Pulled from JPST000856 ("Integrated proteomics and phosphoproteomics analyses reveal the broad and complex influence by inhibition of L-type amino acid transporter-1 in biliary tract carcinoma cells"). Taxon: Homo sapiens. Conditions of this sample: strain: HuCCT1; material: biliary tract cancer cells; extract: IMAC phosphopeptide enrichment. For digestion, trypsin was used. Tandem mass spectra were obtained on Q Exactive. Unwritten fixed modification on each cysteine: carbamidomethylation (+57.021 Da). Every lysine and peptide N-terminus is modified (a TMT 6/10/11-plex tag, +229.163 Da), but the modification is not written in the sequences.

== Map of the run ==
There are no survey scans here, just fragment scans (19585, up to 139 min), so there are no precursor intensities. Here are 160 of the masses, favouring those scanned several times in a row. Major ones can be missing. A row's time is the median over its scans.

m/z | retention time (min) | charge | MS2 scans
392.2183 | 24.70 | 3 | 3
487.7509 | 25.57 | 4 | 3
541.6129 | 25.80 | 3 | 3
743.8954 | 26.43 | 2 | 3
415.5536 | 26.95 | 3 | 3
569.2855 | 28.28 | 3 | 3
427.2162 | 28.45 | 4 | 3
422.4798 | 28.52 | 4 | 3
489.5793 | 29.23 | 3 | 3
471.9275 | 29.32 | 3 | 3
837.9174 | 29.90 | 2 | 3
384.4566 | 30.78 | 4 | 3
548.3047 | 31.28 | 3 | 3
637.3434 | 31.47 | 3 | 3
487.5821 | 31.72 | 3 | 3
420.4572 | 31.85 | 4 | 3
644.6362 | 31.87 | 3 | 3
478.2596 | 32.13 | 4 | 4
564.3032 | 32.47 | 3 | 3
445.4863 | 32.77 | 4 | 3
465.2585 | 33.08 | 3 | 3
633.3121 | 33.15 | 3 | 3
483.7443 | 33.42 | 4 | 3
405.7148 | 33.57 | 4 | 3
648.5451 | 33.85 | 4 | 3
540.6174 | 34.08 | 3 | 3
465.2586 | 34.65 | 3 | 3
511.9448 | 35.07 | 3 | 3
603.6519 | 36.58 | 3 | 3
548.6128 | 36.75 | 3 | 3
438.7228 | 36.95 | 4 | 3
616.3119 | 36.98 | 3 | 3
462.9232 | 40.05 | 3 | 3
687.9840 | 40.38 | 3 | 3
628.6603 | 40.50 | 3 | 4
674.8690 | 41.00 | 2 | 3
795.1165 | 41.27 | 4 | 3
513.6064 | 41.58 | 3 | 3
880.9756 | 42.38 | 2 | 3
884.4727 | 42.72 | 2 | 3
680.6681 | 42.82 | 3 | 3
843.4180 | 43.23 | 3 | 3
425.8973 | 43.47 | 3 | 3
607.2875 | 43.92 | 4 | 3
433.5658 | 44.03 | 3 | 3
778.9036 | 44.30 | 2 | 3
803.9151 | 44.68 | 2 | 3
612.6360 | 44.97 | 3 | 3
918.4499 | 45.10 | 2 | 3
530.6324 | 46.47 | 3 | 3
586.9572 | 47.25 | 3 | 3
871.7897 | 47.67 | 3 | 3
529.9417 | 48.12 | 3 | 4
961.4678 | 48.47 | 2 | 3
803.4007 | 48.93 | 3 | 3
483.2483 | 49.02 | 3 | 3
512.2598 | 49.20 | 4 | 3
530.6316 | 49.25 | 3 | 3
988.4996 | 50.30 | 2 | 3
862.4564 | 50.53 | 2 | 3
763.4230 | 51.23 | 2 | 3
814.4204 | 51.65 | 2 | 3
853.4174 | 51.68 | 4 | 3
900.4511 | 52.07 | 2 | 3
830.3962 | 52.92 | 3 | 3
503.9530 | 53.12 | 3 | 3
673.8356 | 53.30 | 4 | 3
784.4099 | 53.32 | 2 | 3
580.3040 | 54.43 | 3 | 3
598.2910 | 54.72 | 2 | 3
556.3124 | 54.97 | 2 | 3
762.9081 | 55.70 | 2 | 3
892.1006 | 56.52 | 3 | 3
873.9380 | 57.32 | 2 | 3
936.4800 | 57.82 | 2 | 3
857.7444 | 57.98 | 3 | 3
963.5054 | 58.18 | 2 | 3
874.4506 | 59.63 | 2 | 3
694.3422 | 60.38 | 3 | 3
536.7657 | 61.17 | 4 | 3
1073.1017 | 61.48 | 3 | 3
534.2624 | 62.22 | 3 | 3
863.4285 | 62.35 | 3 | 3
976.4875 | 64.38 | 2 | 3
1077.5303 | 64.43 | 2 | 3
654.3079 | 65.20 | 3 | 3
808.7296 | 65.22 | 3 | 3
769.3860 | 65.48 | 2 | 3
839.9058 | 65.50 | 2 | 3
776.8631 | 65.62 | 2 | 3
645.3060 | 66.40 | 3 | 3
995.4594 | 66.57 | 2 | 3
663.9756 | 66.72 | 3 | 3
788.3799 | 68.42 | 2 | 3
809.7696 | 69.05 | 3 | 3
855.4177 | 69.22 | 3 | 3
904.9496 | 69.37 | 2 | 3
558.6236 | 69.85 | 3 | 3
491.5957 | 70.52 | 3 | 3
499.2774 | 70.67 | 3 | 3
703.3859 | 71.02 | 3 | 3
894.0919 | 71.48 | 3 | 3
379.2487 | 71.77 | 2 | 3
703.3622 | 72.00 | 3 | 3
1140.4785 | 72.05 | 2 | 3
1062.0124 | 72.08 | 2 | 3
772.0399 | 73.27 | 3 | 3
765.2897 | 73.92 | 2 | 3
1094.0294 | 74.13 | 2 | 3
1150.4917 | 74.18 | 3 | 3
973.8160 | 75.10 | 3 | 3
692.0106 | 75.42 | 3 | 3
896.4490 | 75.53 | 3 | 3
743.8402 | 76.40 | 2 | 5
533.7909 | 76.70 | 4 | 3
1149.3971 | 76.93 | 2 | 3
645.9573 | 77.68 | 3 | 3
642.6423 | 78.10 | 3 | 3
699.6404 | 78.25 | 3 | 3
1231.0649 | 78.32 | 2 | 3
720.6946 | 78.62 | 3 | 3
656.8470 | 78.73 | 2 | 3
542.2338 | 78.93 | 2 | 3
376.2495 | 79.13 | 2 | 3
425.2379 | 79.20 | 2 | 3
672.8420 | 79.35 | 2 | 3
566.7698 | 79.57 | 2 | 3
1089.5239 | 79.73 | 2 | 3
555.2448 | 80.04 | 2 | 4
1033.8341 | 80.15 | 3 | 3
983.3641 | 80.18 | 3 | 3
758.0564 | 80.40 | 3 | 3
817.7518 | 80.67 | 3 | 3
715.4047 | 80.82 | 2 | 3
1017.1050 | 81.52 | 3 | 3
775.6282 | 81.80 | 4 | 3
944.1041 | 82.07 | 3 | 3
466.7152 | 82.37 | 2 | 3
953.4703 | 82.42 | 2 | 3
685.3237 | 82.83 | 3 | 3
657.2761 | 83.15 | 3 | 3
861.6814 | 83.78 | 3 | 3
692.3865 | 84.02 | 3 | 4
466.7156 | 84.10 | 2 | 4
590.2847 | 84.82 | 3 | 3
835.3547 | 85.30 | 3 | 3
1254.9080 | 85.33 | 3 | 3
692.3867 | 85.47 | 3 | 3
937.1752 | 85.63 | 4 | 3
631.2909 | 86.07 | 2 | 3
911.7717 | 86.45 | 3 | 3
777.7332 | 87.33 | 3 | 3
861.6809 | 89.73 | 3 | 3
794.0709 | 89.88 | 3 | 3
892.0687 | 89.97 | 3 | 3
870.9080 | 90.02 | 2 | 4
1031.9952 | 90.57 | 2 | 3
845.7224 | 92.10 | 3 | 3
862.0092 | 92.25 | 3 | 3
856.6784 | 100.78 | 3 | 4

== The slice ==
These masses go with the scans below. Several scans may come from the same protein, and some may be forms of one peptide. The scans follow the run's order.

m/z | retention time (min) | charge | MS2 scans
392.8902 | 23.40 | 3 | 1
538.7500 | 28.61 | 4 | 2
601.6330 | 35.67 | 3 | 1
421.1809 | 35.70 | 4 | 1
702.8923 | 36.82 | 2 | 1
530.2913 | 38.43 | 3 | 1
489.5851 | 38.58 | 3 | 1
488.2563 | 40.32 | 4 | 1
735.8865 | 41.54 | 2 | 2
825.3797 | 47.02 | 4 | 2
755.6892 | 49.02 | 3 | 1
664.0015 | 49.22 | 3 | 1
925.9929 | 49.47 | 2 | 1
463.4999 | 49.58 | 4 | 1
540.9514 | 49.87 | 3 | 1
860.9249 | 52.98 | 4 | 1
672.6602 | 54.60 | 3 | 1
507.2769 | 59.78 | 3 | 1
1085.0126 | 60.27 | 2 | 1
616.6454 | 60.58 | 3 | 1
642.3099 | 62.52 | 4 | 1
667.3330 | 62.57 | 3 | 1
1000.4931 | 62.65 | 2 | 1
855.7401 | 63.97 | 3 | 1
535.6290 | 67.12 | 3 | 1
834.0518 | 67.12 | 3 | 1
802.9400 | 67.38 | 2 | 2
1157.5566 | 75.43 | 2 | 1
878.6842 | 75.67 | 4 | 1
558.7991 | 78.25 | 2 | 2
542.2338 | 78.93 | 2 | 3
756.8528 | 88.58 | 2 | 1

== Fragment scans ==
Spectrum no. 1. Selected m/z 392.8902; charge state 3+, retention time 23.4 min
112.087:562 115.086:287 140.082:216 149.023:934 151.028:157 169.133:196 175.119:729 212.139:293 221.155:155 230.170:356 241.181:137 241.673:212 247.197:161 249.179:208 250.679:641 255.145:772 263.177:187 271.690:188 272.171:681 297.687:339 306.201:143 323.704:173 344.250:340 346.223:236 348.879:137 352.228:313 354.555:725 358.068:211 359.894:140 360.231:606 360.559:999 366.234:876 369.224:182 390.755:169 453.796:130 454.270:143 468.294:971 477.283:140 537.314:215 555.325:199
Peak annotations:
ion	m/z
y1 +R	175.12
y2 +P	272.17
y4 +PV	468.29
b2 2+ +RR	271.69
y2-NH3	255.15
y5-H3PO4	537.31
b2-NH3 2+	263.18
b3-H3PO4 2+	306.20
precursor-H3PO4 3+	360.23
imm. R-NH3	112.09
whole tag	230.17
Putative IDs:
  RRS[Phospho]PVPR, high
Source protein: Retinoid-inducible serine carboxypeptidase (SCPEP1, Q9HB40) (or a close relative)

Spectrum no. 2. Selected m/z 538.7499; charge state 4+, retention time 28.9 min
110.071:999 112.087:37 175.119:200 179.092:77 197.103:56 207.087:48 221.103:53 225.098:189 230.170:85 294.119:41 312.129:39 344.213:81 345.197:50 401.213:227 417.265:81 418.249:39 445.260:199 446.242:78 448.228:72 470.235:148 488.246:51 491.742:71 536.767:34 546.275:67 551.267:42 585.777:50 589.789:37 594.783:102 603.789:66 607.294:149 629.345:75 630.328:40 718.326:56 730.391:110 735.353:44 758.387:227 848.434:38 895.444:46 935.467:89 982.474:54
Peak annotations:
ion	m/z
y1 +R	175.12
y3 +PE	401.21
b1 +N	344.21
b2 +T	445.26
b4 +PS	629.35
y4-H3PO4	470.24
y5-H3PO4	607.29
y6-H3PO4	735.35
y7-H3PO4	848.43
y8-H3PO4	935.47
y9-H3PO4 2+	536.77
b8-NH3 2+	551.27
b9-NH3 2+	594.78
a2	417.27
HS-CO internal	197.10
HS-H2O internal	207.09
HS internal	225.10
SHS-H2O internal	294.12
SHS internal	312.13
imm. H	110.07
imm. R-NH3	112.09
whole tag	230.17
Putative IDs:
  NTPSQHSHSIQHS[Phospho]PER isolated at M+1, medium
Source protein: Bcl-2-associated transcription factor 1 (BCLAF1, Q9NYF8), if the peptide is right

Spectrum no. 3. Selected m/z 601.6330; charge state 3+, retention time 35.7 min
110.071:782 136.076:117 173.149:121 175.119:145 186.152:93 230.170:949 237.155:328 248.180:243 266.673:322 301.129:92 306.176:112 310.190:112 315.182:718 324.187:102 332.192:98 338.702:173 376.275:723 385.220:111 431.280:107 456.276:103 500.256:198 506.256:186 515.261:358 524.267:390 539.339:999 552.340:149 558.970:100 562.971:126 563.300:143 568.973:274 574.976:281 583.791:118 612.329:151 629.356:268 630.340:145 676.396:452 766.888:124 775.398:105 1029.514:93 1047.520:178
Peak annotations:
ion	m/z
y1 +K	376.28
y2 +Y	539.34
y3 +H	676.40
y3 2+	338.70
b2 2+ +SR	237.16
b2-NH3	456.28
b4-H3PO4	629.36
b4-H3PO4 2+	315.18
b8-H3PO4	1029.51
b8-H3PO4 2+	515.26
b9-H3PO4 2+	583.79
precursor-H3PO4 3+	568.97
HY internal	301.13
imm. H	110.07
imm. Y	136.08
whole tag	230.17
Putative IDs:
  SRSS[Phospho]PSTDHYK, medium
  SRS[Phospho]SPSTDHYK, very low
  SRSSPS[Phospho]TDHYK, very low
Source protein: Protein Shroom2 (SHROOM2, Q13796)

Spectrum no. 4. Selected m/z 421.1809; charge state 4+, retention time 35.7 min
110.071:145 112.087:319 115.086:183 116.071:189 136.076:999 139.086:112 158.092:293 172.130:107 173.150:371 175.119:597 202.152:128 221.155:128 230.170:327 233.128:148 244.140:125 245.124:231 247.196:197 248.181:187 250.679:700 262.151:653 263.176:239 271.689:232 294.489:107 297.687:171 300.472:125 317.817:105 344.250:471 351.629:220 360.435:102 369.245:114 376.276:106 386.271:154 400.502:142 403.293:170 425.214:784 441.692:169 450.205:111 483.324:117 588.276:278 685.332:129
Peak annotations: none made
Putative IDs: no confident match

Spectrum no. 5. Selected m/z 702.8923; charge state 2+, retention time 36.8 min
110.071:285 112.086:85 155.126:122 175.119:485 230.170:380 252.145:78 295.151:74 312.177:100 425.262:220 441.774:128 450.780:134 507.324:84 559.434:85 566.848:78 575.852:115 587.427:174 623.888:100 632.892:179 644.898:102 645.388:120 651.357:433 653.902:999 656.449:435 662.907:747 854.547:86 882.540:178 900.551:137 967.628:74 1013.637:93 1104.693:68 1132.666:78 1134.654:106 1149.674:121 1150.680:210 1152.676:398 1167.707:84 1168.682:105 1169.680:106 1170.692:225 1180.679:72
Peak annotations:
ion	m/z
y1 +R	175.12
y2 +H	312.18
y3 +I	425.26
y5 +PE	651.36
b1 +K	587.43
y2-NH3	295.15
b2-H3PO4	656.45
b4-H3PO4	882.54
b4-H3PO4 2+	441.77
b6-H3PO4 2+	566.85
a1	559.43
precursor-H3PO4 2+	653.90
imm. H	110.07
imm. R-NH3	112.09
whole tag	230.17
Putative IDs:
  KS[Phospho]PEIHR, high
Source protein: Bcl-2-associated transcription factor 1 (BCLAF1, Q9NYF8) (or a close relative)

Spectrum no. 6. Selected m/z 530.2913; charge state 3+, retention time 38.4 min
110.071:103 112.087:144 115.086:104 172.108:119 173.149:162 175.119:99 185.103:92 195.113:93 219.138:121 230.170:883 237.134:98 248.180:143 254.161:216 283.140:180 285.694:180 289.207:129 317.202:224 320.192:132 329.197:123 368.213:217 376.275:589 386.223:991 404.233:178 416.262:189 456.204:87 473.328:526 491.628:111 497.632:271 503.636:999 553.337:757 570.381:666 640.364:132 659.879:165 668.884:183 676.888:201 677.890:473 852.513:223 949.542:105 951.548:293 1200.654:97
Peak annotations:
ion	m/z
y1 +K	376.28
y2 +P	473.33
y3 +P	570.38
y3 2+	285.69
y6 +PGQ	852.51
y8 2+ +PR	553.34
b1 +S	317.20
b2-H3PO4	386.22
b4-H3PO4 2+	320.19
a1	289.21
a2	456.20
precursor-H3PO4 3+	497.63
PP internal	195.11
PR internal	254.16
PGQ internal	283.14
imm. R-NH3	112.09
whole tag	230.17
Putative IDs:
  SS[Phospho]PRPGQPPK, high
Source protein: Claudin-2 (CLDN2, P57739)

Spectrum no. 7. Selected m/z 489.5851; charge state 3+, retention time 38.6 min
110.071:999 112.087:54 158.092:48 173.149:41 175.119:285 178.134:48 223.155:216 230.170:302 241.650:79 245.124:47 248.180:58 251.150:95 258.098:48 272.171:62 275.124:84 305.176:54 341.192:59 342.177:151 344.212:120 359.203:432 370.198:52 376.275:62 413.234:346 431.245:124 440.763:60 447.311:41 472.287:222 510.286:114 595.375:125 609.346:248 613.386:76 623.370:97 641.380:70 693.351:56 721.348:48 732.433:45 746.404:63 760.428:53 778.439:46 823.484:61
Peak annotations:
ion	m/z
y1 +R	175.12
y3 +PS	359.20
y4 +I	472.29
y5 +H	609.35
y5 2+	305.18
y6 +H	746.40
b1 +N	344.21
b4 +S[Phospho]PI	721.35
y1-NH3	158.09
y2-NH3	245.12
y3-H2O	341.19
y3-NH3	342.18
b2-H3PO4	413.23
b3-H3PO4	510.29
b4-H3PO4	623.37
b5-H3PO4	760.43
a4	693.35
IH-CO internal	223.16
IH internal	251.15
HH internal	275.12
imm. H	110.07
imm. R-NH3	112.09
whole tag	230.17
Putative IDs:
  NS[Phospho]PIHHIPSR, high
Source protein: Bcl-2-associated transcription factor 1 (BCLAF1, Q9NYF8)

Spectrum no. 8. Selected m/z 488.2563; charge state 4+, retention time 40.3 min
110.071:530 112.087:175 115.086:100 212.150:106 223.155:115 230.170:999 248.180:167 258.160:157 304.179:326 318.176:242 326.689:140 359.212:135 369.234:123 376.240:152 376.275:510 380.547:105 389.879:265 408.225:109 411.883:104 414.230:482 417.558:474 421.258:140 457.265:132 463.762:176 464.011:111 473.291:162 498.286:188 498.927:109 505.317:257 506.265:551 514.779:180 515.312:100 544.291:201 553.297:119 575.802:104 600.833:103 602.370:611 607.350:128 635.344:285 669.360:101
Peak annotations:
ion	m/z
y1 +K	376.28
y2 +E	505.32
y3 +P	602.37
b1 +E	359.21
b2 +R	515.31
b2 2+	258.16
b3 2+ +H	326.69
b6 2+ +IMD	506.27
b7 3+ +R	389.88
y5-H3PO4 2+	421.26
y7-H3PO4 2+	544.29
y8-H3PO4 2+	600.83
y9-H3PO4 2+	669.36
b2-NH3	498.29
b3-NH3	635.34
b3-NH3 2+	318.18
b7-NH3 2+	575.80
precursor-H3PO4 4+	463.76
imm. H	110.07
imm. R-NH3	112.09
whole tag	230.17
precursor-H3PO4 4+ 13C	464.01
Putative IDs:
  ERHIMDRT[Phospho]PEK, high
Source protein: Breast cancer anti-estrogen resistance protein 3 (BCAR3, O75815)

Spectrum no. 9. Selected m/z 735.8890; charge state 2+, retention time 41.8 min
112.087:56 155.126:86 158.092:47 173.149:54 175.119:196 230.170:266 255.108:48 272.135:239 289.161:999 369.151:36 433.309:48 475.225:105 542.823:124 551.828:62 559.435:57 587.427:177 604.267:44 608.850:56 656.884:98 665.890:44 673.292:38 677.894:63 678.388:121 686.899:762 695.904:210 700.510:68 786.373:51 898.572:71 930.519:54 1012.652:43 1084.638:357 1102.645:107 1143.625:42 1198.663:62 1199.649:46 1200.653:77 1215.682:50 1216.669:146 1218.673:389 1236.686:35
Peak annotations:
ion	m/z
y1 +R	175.12
y2 +N	289.16
y4 +AD	475.23
y5 +E	604.27
b1 +K	587.43
b2 +L	700.51
y1-NH3	158.09
y2-NH3	272.14
y6-H3PO4	673.29
y7-H3PO4	786.37
b4-H3PO4	898.57
b6-H3PO4	1084.64
b6-H3PO4 2+	542.82
a1	559.44
precursor-H3PO4 2+	686.90
imm. R-NH3	112.09
whole tag	230.17
Putative IDs:
  KLS[Phospho]EADNR, high
Source protein: Translocon-associated protein subunit gamma (SSR3, Q9UNL2)

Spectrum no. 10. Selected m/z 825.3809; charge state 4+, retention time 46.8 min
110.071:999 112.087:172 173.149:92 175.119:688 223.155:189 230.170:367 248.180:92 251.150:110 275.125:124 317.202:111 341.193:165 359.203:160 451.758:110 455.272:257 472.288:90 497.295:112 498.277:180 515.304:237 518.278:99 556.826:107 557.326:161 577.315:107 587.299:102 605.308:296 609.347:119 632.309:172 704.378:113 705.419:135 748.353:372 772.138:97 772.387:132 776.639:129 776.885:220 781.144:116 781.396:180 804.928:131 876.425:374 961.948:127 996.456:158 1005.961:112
Peak annotations:
ion	m/z
y1 +R	175.12
y4 +PSR	515.30
y7 2+ +HHI	451.76
y9 2+ +PI	556.83
b1 +S	317.20
b4 +GSG	518.28
b5 +S	605.31
b6 +V	704.38
b8 +GN[Deamidated]	876.43
b12 2+	632.31
y4-H2O	497.30
y4-NH3	498.28
y14-NH3 2+	804.93
b5-H2O	587.30
a5	577.32
IH-CO internal	223.16
IH internal	251.15
HH internal	275.13
PSR internal	341.19
imm. H	110.07
imm. R-NH3	112.09
whole tag	230.17
Putative IDs:
  SGSGSVGN[Deamidated]GSSRY[Phospho]S[Phospho]PSQNSPIHHIPSRR, low
  SGSGSVGNGSSRYS[Phospho]PSQNS[Phospho]PIHHIPSRR isolated at M+1, very low
Source protein: Bcl-2-associated transcription factor 1 (BCLAF1, Q9NYF8), if the peptide is right

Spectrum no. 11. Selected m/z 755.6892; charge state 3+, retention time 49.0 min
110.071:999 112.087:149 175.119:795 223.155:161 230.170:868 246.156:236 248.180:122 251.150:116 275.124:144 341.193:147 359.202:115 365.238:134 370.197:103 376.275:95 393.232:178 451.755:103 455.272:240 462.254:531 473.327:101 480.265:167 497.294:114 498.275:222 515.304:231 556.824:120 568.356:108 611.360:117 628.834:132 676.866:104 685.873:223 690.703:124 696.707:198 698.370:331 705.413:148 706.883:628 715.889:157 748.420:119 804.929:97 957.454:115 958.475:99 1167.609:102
Peak annotations:
ion	m/z
y1 +R	175.12
y4 +PSR	515.30
y7 2+ +HHI	451.76
y9 2+ +PI	556.82
b1 +Y	393.23
b2 +S	480.27
y4-H2O	497.29
y4-NH3	498.28
y5-NH3	611.36
y6-NH3	748.42
b2-H2O	462.25
a1	365.24
IH-CO internal	223.16
IH internal	251.15
HH internal	275.12
PSR internal	341.19
imm. H	110.07
imm. R-NH3	112.09
whole tag	230.17
Putative IDs:
  YSPS[Phospho]QNS[Phospho]PIHHIPSRR, low
  YS[Phospho]PSQNS[Phospho]PIHHIPSRR, very low
  YS[Phospho]PS[Phospho]QNSPIHHIPSRR, very low
Source protein: Bcl-2-associated transcription factor 1 (BCLAF1, Q9NYF8)

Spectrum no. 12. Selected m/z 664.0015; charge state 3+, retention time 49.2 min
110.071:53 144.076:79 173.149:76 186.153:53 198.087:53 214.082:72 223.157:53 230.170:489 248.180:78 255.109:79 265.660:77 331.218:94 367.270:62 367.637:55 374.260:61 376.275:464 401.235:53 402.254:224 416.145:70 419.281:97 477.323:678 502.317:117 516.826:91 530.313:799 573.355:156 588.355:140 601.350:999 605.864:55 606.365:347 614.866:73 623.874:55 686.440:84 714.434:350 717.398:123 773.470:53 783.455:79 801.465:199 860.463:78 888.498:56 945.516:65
Peak annotations:
ion	m/z
y1 +K	376.28
y2 +T	477.32
y3 +E	606.37
b1 +T	331.22
b2 +A	402.25
b3 +Q	530.31
b4 +A	601.35
b5 +L	714.43
b6 +S	801.47
b7 +S	888.50
b8 +G	945.52
y3-H2O	588.36
y4-NH3	717.40
y6-H3PO4	860.46
b6-H2O	783.46
a2	374.26
a3	502.32
a4	573.36
a5	686.44
a6	773.47
whole tag	230.17
Putative IDs:
  TAQALSSGSGS[Phospho]QETK, low
  TAQALSSGS[Phospho]GSQETK, low
Source protein: Serine/threonine-protein kinase OSR1 (OXSR1, O95747)

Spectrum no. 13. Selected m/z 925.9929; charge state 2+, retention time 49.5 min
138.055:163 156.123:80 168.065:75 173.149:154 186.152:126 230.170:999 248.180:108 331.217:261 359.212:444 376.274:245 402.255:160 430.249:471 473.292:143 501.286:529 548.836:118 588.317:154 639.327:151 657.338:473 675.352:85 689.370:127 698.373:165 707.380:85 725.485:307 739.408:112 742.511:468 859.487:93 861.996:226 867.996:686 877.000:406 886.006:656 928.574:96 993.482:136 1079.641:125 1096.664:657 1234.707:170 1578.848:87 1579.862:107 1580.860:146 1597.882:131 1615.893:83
Peak annotations:
ion	m/z
y1 +K	376.27
y4 +PLR	742.51
y6 +GE	928.57
y8 +PA	1096.66
y8 2+	548.84
b1 +E	359.21
b2 +A	430.25
b3 +A	501.29
b4 +S	588.32
y4-NH3	725.49
y8-NH3	1079.64
b5-H3PO4	657.34
b12-H3PO4 2+	689.37
a1	331.22
a2	402.26
a3	473.29
precursor-H3PO4 2+	877.00
whole tag	230.17
Putative IDs:
  EAASS[Phospho]PAGEPLRK, high
Source protein: NAD-dependent protein deacetylase sirtuin-1 (SIRT1, Q96EB6)

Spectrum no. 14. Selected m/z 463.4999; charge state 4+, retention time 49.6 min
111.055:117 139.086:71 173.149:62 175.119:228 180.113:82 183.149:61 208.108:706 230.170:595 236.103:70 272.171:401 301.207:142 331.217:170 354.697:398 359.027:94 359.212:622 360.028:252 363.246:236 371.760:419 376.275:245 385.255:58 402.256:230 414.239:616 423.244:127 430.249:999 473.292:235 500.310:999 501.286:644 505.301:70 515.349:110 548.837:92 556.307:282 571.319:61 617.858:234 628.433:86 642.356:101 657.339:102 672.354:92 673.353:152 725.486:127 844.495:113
The same neutral mass as scan 13, in a different charge state and at about the same time. Recurring here: that scan's b1, b2, b3, y1 and y8 2+.
Peak annotations:
ion	m/z
y1 +K	376.28
y4 2+ +PLR	371.76
y7 2+ +AGE	500.31
y8 2+ +P	548.84
b1 +E	359.21
b2 +A	430.25
b3 +A	501.29
y2-NH3	515.35
y3-NH3	628.43
y4-NH3	725.49
y4-NH3 2+	363.25
b5-H3PO4	657.34
a1	331.22
a2	402.26
a3	473.29
whole tag	230.17
Putative IDs:
  EAASS[Phospho]PAGEPLRK, fairly high
  EAAS[Phospho]SPAGEPLRK, very low
Source protein: NAD-dependent protein deacetylase sirtuin-1 (SIRT1, Q96EB6)

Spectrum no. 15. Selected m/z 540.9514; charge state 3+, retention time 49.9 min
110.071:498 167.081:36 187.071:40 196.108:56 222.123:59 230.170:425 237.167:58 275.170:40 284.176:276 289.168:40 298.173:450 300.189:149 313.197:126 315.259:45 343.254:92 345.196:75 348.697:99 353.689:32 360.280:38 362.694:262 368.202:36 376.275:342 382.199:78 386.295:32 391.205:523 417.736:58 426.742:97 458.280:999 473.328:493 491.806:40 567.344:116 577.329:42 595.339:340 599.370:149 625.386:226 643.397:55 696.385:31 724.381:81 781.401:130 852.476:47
Peak annotations:
ion	m/z
y1 +K	376.28
y2 +P	473.33
y2 2+	237.17
b1 +L	343.25
b2 +D	458.28
b3 +H	595.34
b3 2+	298.17
b4 +E	724.38
b4 2+	362.69
b5 +G	781.40
b5 2+	391.21
y4-H3PO4	643.40
b3-H2O	577.33
b3-H2O 2+	289.17
b4-H2O 2+	353.69
b5-H2O 2+	382.20
a1	315.26
a3	567.34
a4	696.39
EG internal	187.07
imm. H	110.07
whole tag	230.17
Putative IDs:
  LDHEGVTS[Phospho]PK, medium
  LDHEGVT[Phospho]SPK, very low
Source protein: Trinucleotide repeat-containing gene 18 protein (TNRC18, O15417) (or a close relative)

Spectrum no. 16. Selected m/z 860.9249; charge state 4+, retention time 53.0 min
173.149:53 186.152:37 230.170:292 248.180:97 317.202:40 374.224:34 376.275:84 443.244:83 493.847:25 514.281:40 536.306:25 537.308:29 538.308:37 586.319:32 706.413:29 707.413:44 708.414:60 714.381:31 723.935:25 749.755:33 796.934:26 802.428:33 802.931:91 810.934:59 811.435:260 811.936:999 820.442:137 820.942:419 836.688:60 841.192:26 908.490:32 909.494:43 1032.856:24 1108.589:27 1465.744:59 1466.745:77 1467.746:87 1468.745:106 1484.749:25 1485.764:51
Peak annotations: none made
Putative IDs: unidentified

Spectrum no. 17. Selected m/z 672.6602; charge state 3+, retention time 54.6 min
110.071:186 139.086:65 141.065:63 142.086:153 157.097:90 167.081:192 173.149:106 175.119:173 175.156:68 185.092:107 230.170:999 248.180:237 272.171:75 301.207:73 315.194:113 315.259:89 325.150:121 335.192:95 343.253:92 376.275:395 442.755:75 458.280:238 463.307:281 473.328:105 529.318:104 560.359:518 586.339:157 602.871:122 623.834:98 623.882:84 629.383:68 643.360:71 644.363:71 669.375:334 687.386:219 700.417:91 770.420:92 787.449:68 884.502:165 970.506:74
Peak annotations:
ion	m/z
y1 +K	376.28
y2 +S	463.31
y3 +P	560.36
b1 +I	343.25
b2 +D	458.28
b3 +A	529.32
b4 +G	586.34
b5 +T	687.39
y3-NH3 2+	272.17
y4-H3PO4	629.38
y4-H3PO4 2+	315.19
y5-H3PO4	700.42
y6-H3PO4	787.45
y7-H3PO4	884.50
y7-H3PO4 2+	442.76
b5-H2O	669.38
b6-CH4SO	770.42
b8-CH4SO	970.51
a1	315.26
PS-CO internal	157.10
PS-H2O internal	167.08
PS internal	185.09
whole tag	230.17
Putative IDs:
  IDAGTM[Oxidation]AEPSAS[Phospho]PSK, fairly high
Source protein: Uncharacterized protein C9orf40 (C9orf40, Q8IXQ3)

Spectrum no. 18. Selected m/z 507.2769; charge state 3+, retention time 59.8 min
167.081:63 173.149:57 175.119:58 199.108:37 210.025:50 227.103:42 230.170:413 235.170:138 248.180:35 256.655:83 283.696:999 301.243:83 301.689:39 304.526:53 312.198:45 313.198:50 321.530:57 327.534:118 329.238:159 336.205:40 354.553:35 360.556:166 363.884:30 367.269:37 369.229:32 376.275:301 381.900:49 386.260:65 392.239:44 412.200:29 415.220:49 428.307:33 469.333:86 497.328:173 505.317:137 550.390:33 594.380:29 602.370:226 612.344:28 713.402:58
Peak annotations:
ion	m/z
y1 +K	376.28
y2 +E	505.32
y3 +P	602.37
y3 2+	301.69
b1 +V	329.24
b2 +V	428.31
y4-H2O	713.40
b3-H3PO4	497.33
b4-H3PO4	594.38
a1	301.24
whole tag	230.17
Putative IDs:
  VVS[Phospho]PPEPEK, high
Source protein: Cell cycle and apoptosis regulator protein 2 (CCAR2, Q8N163)

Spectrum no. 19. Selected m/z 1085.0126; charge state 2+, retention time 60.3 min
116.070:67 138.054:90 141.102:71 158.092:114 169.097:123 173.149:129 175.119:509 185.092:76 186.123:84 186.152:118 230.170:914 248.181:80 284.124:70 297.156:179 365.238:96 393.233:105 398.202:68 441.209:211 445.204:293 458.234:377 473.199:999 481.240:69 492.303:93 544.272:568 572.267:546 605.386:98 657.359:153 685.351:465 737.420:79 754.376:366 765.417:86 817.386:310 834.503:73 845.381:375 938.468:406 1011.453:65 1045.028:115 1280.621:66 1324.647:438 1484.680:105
Peak annotations:
ion	m/z
y1 +R	175.12
y4 +PAD	458.23
y7 +PAQ	754.38
y9 +PS	938.47
y13	1324.65
y14 +C	1484.68
b1 +Y[Phospho]	473.20
b2 +V	572.27
b3 +L	685.35
b4 +C	845.38
y1-NH3	158.09
y4-NH3	441.21
b6-H2O	1011.45
a1	445.20
a2	544.27
a3	657.36
a4	817.39
PA-CO internal	141.10
PA internal	169.10
PS internal	185.09
PAD internal	284.12
PAQ internal	297.16
PSPAQ internal	481.24
whole tag	230.17
Putative IDs:
  Y[Phospho]VLCPSTTPSPAQPADR, high
Source protein: Tyrosine-protein kinase receptor UFO (AXL, P30530)

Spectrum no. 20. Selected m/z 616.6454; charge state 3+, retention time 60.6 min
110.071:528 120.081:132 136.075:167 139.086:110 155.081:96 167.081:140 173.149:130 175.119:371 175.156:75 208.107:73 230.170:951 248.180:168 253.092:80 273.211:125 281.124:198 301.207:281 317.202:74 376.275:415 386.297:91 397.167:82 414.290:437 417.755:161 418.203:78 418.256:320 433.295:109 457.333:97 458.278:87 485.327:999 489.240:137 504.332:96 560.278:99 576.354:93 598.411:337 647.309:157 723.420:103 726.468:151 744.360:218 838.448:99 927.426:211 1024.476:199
Peak annotations:
ion	m/z
y1 +R	175.12
y4 +GAD	418.20
y5 +A	489.24
y6 +A	560.28
y7 +S	647.31
y8 +P	744.36
b1 +A	301.21
b2 +L	414.29
b3 +A	485.33
b4 +L	598.41
b5 +Q	726.47
y11-H3PO4	927.43
y12-H3PO4	1024.48
a1	273.21
a2	386.30
a3	457.33
PG internal	155.08
whole tag	230.17
Putative IDs:
  ALALQPGGS[Phospho]PSAAGADR, high
Source protein: NAD-dependent protein deacetylase sirtuin-1 (SIRT1, Q96EB6)

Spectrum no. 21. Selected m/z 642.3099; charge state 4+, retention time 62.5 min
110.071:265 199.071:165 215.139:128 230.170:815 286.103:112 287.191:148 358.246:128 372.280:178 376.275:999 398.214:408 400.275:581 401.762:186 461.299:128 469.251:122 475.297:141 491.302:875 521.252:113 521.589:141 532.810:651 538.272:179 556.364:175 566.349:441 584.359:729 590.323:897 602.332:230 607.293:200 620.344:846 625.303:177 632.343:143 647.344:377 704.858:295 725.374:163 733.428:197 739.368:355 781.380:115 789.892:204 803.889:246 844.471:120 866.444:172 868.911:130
Peak annotations:
ion	m/z
y1 +K	376.28
y2 +D	491.30
y3 +E	620.34
y4 +L	733.43
b2 2+ +KQ	358.25
b3 2+ +S	401.76
b4 2+ +F	475.30
b5 2+ +D	532.81
b6 2+ +D	590.32
b7 2+ +N	647.34
b8 2+ +D	704.86
y3-H2O	602.33
b9-H3PO4 2+	739.37
b10-H3PO4 2+	803.89
whole tag	230.17
Putative IDs:
  KQSFDDNDS[Phospho]EELEDK, high
Source protein: Eukaryotic translation initiation factor 5B (EIF5B, O60841)

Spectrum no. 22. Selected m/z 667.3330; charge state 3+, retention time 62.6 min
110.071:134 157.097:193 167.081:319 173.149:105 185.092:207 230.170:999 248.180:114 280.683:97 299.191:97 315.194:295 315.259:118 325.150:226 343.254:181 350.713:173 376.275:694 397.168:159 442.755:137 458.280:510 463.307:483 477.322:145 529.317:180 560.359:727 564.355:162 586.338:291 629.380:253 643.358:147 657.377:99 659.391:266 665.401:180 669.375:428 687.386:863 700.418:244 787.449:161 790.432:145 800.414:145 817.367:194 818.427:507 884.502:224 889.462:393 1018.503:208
Against scan 17, this peptide measures about 15.98 Da lighter. Shared peaks include scan 17's b1, b2, b3, b4, b5, y1, y2 and y3.
Peak annotations:
ion	m/z
y1 +K	376.28
y2 +S	463.31
y3 +P	560.36
y3 2+	280.68
b1 +I	343.25
b2 +D	458.28
b3 +A	529.32
b4 +G	586.34
b5 +T	687.39
b6 +M	818.43
b7 +A	889.46
b8 +E	1018.50
y4-H3PO4	629.38
y4-H3PO4 2+	315.19
y5-H3PO4	700.42
y5-H3PO4 2+	350.71
y6-H3PO4	787.45
y7-H3PO4	884.50
y7-H3PO4 2+	442.76
b5-H2O	669.38
b6-H2O	800.41
a1	315.26
a5	659.39
a6	790.43
PS-CO internal	157.10
PS-H2O internal	167.08
PS internal	185.09
whole tag	230.17
Putative IDs:
  IDAGTMAEPSAS[Phospho]PSK, high
Source protein: Uncharacterized protein C9orf40 (C9orf40, Q8IXQ3)

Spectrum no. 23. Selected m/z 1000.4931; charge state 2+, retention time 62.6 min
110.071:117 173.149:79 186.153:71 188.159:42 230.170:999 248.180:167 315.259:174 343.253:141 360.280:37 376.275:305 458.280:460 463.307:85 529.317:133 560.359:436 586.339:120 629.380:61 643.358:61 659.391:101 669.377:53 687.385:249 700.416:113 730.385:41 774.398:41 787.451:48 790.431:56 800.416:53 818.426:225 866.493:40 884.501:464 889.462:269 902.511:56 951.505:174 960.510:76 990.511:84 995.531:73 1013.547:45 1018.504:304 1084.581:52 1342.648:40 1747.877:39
Same neutral mass as scan 22, in a different charge state and at about the same time. The peaks in common include that scan's b4, b5, b6, b7, b8, y1, y2 and y3.
Peak annotations:
ion	m/z
y1 +K	376.28
y2 +S	463.31
y3 +P	560.36
b1 +I	343.25
b2 +D	458.28
b3 +A	529.32
b4 +G	586.34
b5 +T	687.39
b6 +M	818.43
b7 +A	889.46
b8 +E	1018.50
y4-H3PO4	629.38
y5-H3PO4	700.42
y6-H3PO4	787.45
y7-H3PO4	884.50
y8-H3PO4	1013.55
y9-H3PO4	1084.58
b5-H2O	669.38
b6-H2O	800.42
b12-H3PO4	1342.65
a1	315.26
a5	659.39
a6	790.43
a8	990.51
precursor-H3PO4 2+	951.51
whole tag	230.17
Putative IDs:
  IDAGTMAEPSAS[Phospho]PSK, high
Source protein: Uncharacterized protein C9orf40 (C9orf40, Q8IXQ3)

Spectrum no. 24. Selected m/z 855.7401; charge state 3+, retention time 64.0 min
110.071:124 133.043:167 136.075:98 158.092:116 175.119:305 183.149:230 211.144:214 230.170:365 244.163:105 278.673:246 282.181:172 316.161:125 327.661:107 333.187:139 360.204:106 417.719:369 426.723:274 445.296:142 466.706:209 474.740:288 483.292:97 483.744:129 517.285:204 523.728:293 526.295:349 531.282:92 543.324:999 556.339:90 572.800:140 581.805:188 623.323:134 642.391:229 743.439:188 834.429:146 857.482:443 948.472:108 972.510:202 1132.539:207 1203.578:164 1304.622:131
Peak annotations: none made
Putative IDs: none found

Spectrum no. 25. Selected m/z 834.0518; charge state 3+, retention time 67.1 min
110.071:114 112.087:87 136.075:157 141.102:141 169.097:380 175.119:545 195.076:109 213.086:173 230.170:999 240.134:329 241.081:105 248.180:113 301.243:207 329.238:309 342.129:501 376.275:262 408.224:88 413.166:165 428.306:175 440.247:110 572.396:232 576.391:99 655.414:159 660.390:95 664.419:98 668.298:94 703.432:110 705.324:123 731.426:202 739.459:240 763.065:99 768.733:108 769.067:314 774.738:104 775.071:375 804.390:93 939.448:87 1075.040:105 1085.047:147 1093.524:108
Peak annotations:
ion	m/z
y1 +R	175.12
y6	668.30
y9 +ASL	939.45
y11 +PG	1093.52
b1 +V	329.24
b2 +V	428.31
b4-H3PO4	660.39
b5-H3PO4	731.43
a1	301.24
imm. R-NH3	112.09
imm. Y	136.08
whole tag	230.17
Putative IDs:
  VVYS[Phospho]APRS[Phospho]TGPGASLGTGYDR, low
  VVYS[Phospho]APRST[Phospho]GPGASLGTGYDR, low
  VVYSAPRS[Phospho]T[Phospho]GPGASLGTGYDR, very low
Source protein: Claudin-3 (CLDN3, O15551)

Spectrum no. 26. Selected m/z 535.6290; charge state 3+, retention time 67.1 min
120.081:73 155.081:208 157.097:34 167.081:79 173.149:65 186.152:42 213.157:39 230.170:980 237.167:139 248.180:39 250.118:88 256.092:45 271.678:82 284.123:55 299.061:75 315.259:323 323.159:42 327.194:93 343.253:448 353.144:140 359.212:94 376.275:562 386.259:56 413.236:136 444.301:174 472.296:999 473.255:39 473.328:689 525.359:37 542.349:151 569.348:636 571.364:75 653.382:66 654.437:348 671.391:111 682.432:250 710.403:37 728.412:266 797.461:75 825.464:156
Peak annotations:
ion	m/z
y1 +K	376.28
y2 +P	473.33
y2 2+	237.17
b1 +I	343.25
b2 +E	472.30
b3 +P	569.35
b4 +I	682.43
y3-H3PO4	542.35
y3-H3PO4 2+	271.68
y4-H3PO4	671.39
y5-H3PO4	728.41
y6-H3PO4	825.46
y6-H3PO4 2+	413.24
a1	315.26
a2	444.30
a4	654.44
PG internal	155.08
PGE internal	284.12
whole tag	230.17
Putative IDs:
  IEPIPGES[Phospho]PK, high
Source protein: Eukaryotic translation initiation factor 5B (EIF5B, O60841)

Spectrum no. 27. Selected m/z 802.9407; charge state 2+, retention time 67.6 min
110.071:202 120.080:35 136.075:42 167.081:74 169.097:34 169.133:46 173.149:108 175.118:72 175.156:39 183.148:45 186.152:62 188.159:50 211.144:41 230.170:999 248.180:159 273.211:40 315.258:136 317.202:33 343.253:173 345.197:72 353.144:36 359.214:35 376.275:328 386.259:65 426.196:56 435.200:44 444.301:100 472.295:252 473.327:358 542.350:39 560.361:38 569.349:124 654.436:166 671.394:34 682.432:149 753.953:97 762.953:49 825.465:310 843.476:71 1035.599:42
The same neutral mass as scan 26, in a different charge state. The peaks in common include scan 26's b1, b2, b3, b4, y1 and y2.
Peak annotations:
ion	m/z
y1 +K	376.28
y2 +P	473.33
b1 +I	343.25
b2 +E	472.30
b3 +P	569.35
b4 +I	682.43
y3-H3PO4	542.35
y4-H3PO4	671.39
y6-H3PO4	825.47
y8-H3PO4	1035.60
a1	315.26
a2	444.30
a4	654.44
precursor-H3PO4 2+	753.95
PI-CO internal	183.15
PI internal	211.14
whole tag	230.17
Putative IDs:
  IEPIPGES[Phospho]PK, high
Source protein: Eukaryotic translation initiation factor 5B (EIF5B, O60841)

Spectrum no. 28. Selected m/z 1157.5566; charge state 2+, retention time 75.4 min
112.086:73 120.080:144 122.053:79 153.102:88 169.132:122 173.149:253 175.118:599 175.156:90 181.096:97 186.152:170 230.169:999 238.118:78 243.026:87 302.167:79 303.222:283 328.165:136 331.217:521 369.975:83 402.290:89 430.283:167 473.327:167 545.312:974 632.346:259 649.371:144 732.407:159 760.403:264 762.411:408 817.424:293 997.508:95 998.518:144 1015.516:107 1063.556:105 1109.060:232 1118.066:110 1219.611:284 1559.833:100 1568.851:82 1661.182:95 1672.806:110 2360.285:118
Peak annotations:
ion	m/z
y1 +R	175.12
y6	762.41
y10	1219.61
b1 +T	331.22
b2 +V	430.28
b3 +D	545.31
b4 +S	632.35
b5 +Q	760.40
b6 +G	817.42
b8-H3PO4	997.51
a1	303.22
a2	402.29
a5	732.41
imm. R-NH3	112.09
imm. F	120.08
whole tag	230.17
Putative IDs:
  TVDSQGPT[Phospho]PVCTPTFLER, medium
  TVDSQGPTPVCT[Phospho]PTFLER, very low
Source protein: MKI67 FHA domain-interacting nucleolar phosphoprotein (NIFK, Q9BYG3)

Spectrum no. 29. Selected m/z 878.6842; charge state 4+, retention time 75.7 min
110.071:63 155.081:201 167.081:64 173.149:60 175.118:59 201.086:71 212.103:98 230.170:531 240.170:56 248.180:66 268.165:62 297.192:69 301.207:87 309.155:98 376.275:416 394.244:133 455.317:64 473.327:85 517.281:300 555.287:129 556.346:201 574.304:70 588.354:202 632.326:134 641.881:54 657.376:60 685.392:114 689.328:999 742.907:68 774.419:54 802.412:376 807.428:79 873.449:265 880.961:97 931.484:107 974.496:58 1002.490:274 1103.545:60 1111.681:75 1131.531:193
Peak annotations:
ion	m/z
y1 +K	376.28
y3 +PD	588.35
b1 +A	301.21
b3 +TD	517.28
b4 +G	574.30
b5 +D	689.33
b6 +L	802.41
b7 +A	873.45
y4-H3PO4	657.38
y6-H3PO4	1111.68
y6-H3PO4 2+	556.35
y8-H3PO4 2+	641.88
y9-H3PO4 2+	685.39
y10-H3PO4 2+	742.91
y11-H3PO4 2+	807.43
y12-H3PO4 2+	880.96
y13-H3PO4 2+	931.48
a6	774.42
PG internal	155.08
NP internal	212.10
PGL internal	268.17
PGPG internal	309.16
PK internal	455.32
whole tag	230.17
Putative IDs:
  ATDGDLAQEPGPGLTFEDSGNPKS[Phospho]PDK isolated at M+1, high
Source protein: Trinucleotide repeat-containing gene 18 protein (TNRC18, O15417)

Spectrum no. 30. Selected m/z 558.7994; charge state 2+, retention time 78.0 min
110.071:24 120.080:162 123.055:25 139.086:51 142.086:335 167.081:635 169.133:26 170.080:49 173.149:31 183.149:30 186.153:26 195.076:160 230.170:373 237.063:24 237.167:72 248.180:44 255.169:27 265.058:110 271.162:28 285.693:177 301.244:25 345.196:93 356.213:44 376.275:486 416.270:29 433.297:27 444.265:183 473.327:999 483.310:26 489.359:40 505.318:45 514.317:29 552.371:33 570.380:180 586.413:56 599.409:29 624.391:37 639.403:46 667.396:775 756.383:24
Peak annotations: none made
Putative IDs: no confident match

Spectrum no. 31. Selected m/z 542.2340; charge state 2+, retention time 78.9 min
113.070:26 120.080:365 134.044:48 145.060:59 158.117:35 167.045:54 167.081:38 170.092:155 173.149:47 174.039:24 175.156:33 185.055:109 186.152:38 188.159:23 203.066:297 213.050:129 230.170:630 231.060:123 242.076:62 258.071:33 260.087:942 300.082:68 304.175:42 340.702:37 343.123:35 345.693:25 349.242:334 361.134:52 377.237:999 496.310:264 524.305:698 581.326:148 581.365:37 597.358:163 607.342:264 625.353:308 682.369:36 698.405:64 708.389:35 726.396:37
Peak annotations:
ion	m/z
y1 +D	134.04
b1 +F	377.24
b2 +F	524.31
b3 +T	625.35
b4 +T	726.40
y2-H3PO4	203.07
y3-H3PO4	260.09
y4-H3PO4	361.13
b3-H2O	607.34
b4-H2O	708.39
a1	349.24
a2	496.31
a3	597.36
a4	698.41
imm. F	120.08
whole tag	230.17
Putative IDs:
  FFTTGS[Phospho]D, high
Source protein: Eukaryotic translation initiation factor 3 subunit C (EIF3C, Q99613) (or a close relative)

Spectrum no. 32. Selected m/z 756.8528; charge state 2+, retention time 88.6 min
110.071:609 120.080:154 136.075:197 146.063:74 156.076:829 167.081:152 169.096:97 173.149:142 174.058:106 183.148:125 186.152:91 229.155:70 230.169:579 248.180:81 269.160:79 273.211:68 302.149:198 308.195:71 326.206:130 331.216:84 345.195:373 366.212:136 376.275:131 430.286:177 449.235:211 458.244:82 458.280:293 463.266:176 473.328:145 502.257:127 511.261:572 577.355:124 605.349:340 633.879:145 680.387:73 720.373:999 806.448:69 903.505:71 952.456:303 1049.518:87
Peak annotations:
ion	m/z
y1 +H	156.08
y2 +L	269.16
y3 +P	366.21
y4 +P	463.27
b1 +D	345.20
b2 +L	458.28
b3 +F	605.35
b4 +D	720.37
b6-H3PO4	952.46
b7-H3PO4	1049.52
a2	430.29
a3	577.36
PPL internal	308.20
imm. H	110.07
imm. F	120.08
imm. Y	136.08
whole tag	230.17
Putative IDs:
  DLFDYS[Phospho]PPLH, high
Source protein: Bcl-2-associated transcription factor 1 (BCLAF1, Q9NYF8)

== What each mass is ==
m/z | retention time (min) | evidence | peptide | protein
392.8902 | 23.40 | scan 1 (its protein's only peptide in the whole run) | RRS[Phospho]PVPR | SCPEP1 (or a close relative) (rests on one peptide)
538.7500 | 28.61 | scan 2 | NTPSQHSHSIQHS[Phospho]PER isolated at M+1 (uncertain) | BCLAF1, if the peptide is right
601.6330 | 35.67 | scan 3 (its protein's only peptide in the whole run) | SRSS[Phospho]PSTDHYK (site uncertain) | SHROOM2 (rests on one peptide)
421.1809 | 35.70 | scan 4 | unlabelled | -
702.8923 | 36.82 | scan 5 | KS[Phospho]PEIHR | BCLAF1 (or a close relative)
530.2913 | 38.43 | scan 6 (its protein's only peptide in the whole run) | SS[Phospho]PRPGQPPK | CLDN2 (rests on one peptide)
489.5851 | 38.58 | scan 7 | NS[Phospho]PIHHIPSR | BCLAF1
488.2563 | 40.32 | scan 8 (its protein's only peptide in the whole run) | ERHIMDRT[Phospho]PEK | BCAR3 (rests on one peptide)
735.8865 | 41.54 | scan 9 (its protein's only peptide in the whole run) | KLS[Phospho]EADNR | SSR3 (rests on one peptide)
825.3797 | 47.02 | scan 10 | SGSGSVGN[Deamidated]GSSRY[Phospho]S[Phospho]PSQNSPIHHIPSRR (uncertain) | BCLAF1, if the peptide is right
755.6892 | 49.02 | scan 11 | YSPS[Phospho]QNS[Phospho]PIHHIPSRR (site uncertain) | BCLAF1
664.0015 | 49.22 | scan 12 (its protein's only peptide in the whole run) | TAQALSSGSGS[Phospho]QETK (site uncertain) | OXSR1 (rests on one peptide)
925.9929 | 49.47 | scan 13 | EAASS[Phospho]PAGEPLRK | SIRT1
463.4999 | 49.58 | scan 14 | EAASS[Phospho]PAGEPLRK (site uncertain) | SIRT1
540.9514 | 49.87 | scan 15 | LDHEGVTS[Phospho]PK (site uncertain) | TNRC18 (or a close relative)
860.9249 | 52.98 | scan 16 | unlabelled | -
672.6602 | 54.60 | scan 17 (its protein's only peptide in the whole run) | IDAGTM[Oxidation]AEPSAS[Phospho]PSK | C9orf40 (rests on one peptide)
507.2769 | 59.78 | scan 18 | VVS[Phospho]PPEPEK | CCAR2
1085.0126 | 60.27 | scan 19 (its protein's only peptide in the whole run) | Y[Phospho]VLCPSTTPSPAQPADR | AXL (rests on one peptide)
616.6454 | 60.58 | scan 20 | ALALQPGGS[Phospho]PSAAGADR | SIRT1
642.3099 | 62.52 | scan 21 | KQSFDDNDS[Phospho]EELEDK | EIF5B
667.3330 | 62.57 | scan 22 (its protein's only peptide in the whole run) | IDAGTMAEPSAS[Phospho]PSK | C9orf40 (rests on one peptide)
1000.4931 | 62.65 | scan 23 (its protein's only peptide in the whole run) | IDAGTMAEPSAS[Phospho]PSK | C9orf40 (rests on one peptide)
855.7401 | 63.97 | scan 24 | unlabelled | -
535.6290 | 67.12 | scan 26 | IEPIPGES[Phospho]PK | EIF5B
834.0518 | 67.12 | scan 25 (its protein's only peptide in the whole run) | VVYS[Phospho]APRS[Phospho]TGPGASLGTGYDR (site uncertain) | CLDN3 (rests on one peptide)
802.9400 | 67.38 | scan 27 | IEPIPGES[Phospho]PK | EIF5B
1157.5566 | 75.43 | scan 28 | TVDSQGPT[Phospho]PVCTPTFLER (site uncertain) | NIFK
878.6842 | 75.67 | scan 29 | ATDGDLAQEPGPGLTFEDSGNPKS[Phospho]PDK isolated at M+1 | TNRC18
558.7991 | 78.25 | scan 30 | unlabelled | -
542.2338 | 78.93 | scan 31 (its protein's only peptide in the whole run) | FFTTGS[Phospho]D | EIF3C (or a close relative) (rests on one peptide)
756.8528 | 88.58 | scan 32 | DLFDYS[Phospho]PPLH | BCLAF1

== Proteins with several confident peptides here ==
- Scans 5, 7, 11 and 32: 4 peptides of Bcl-2-associated transcription factor 1 (BCLAF1, Q9NYF8). These scans cover residues 284-299, 507-516 and 647-653 of its 920 residues. 1 of the peptides could also come from a close relative. Scans 2 and 10 may belong here too.
- Scans 13, 14 and 20: 2 peptides of NAD-dependent protein deacetylase sirtuin-1 (SIRT1, Q96EB6). These scans cover residues 6-35 of its 747 residues.
- Scans 15 and 29: 2 peptides of Trinucleotide repeat-containing gene 18 protein (TNRC18, O15417). These scans cover residues 2464-2473 and 2520-2546 of its 2968 residues. 1 of the peptides could also come from a close relative.
- Scans 21, 26 and 27: 2 peptides of Eukaryotic translation initiation factor 5B (EIF5B, O60841). These scans cover residues 105-119 and 1161-1170 of its 1220 residues.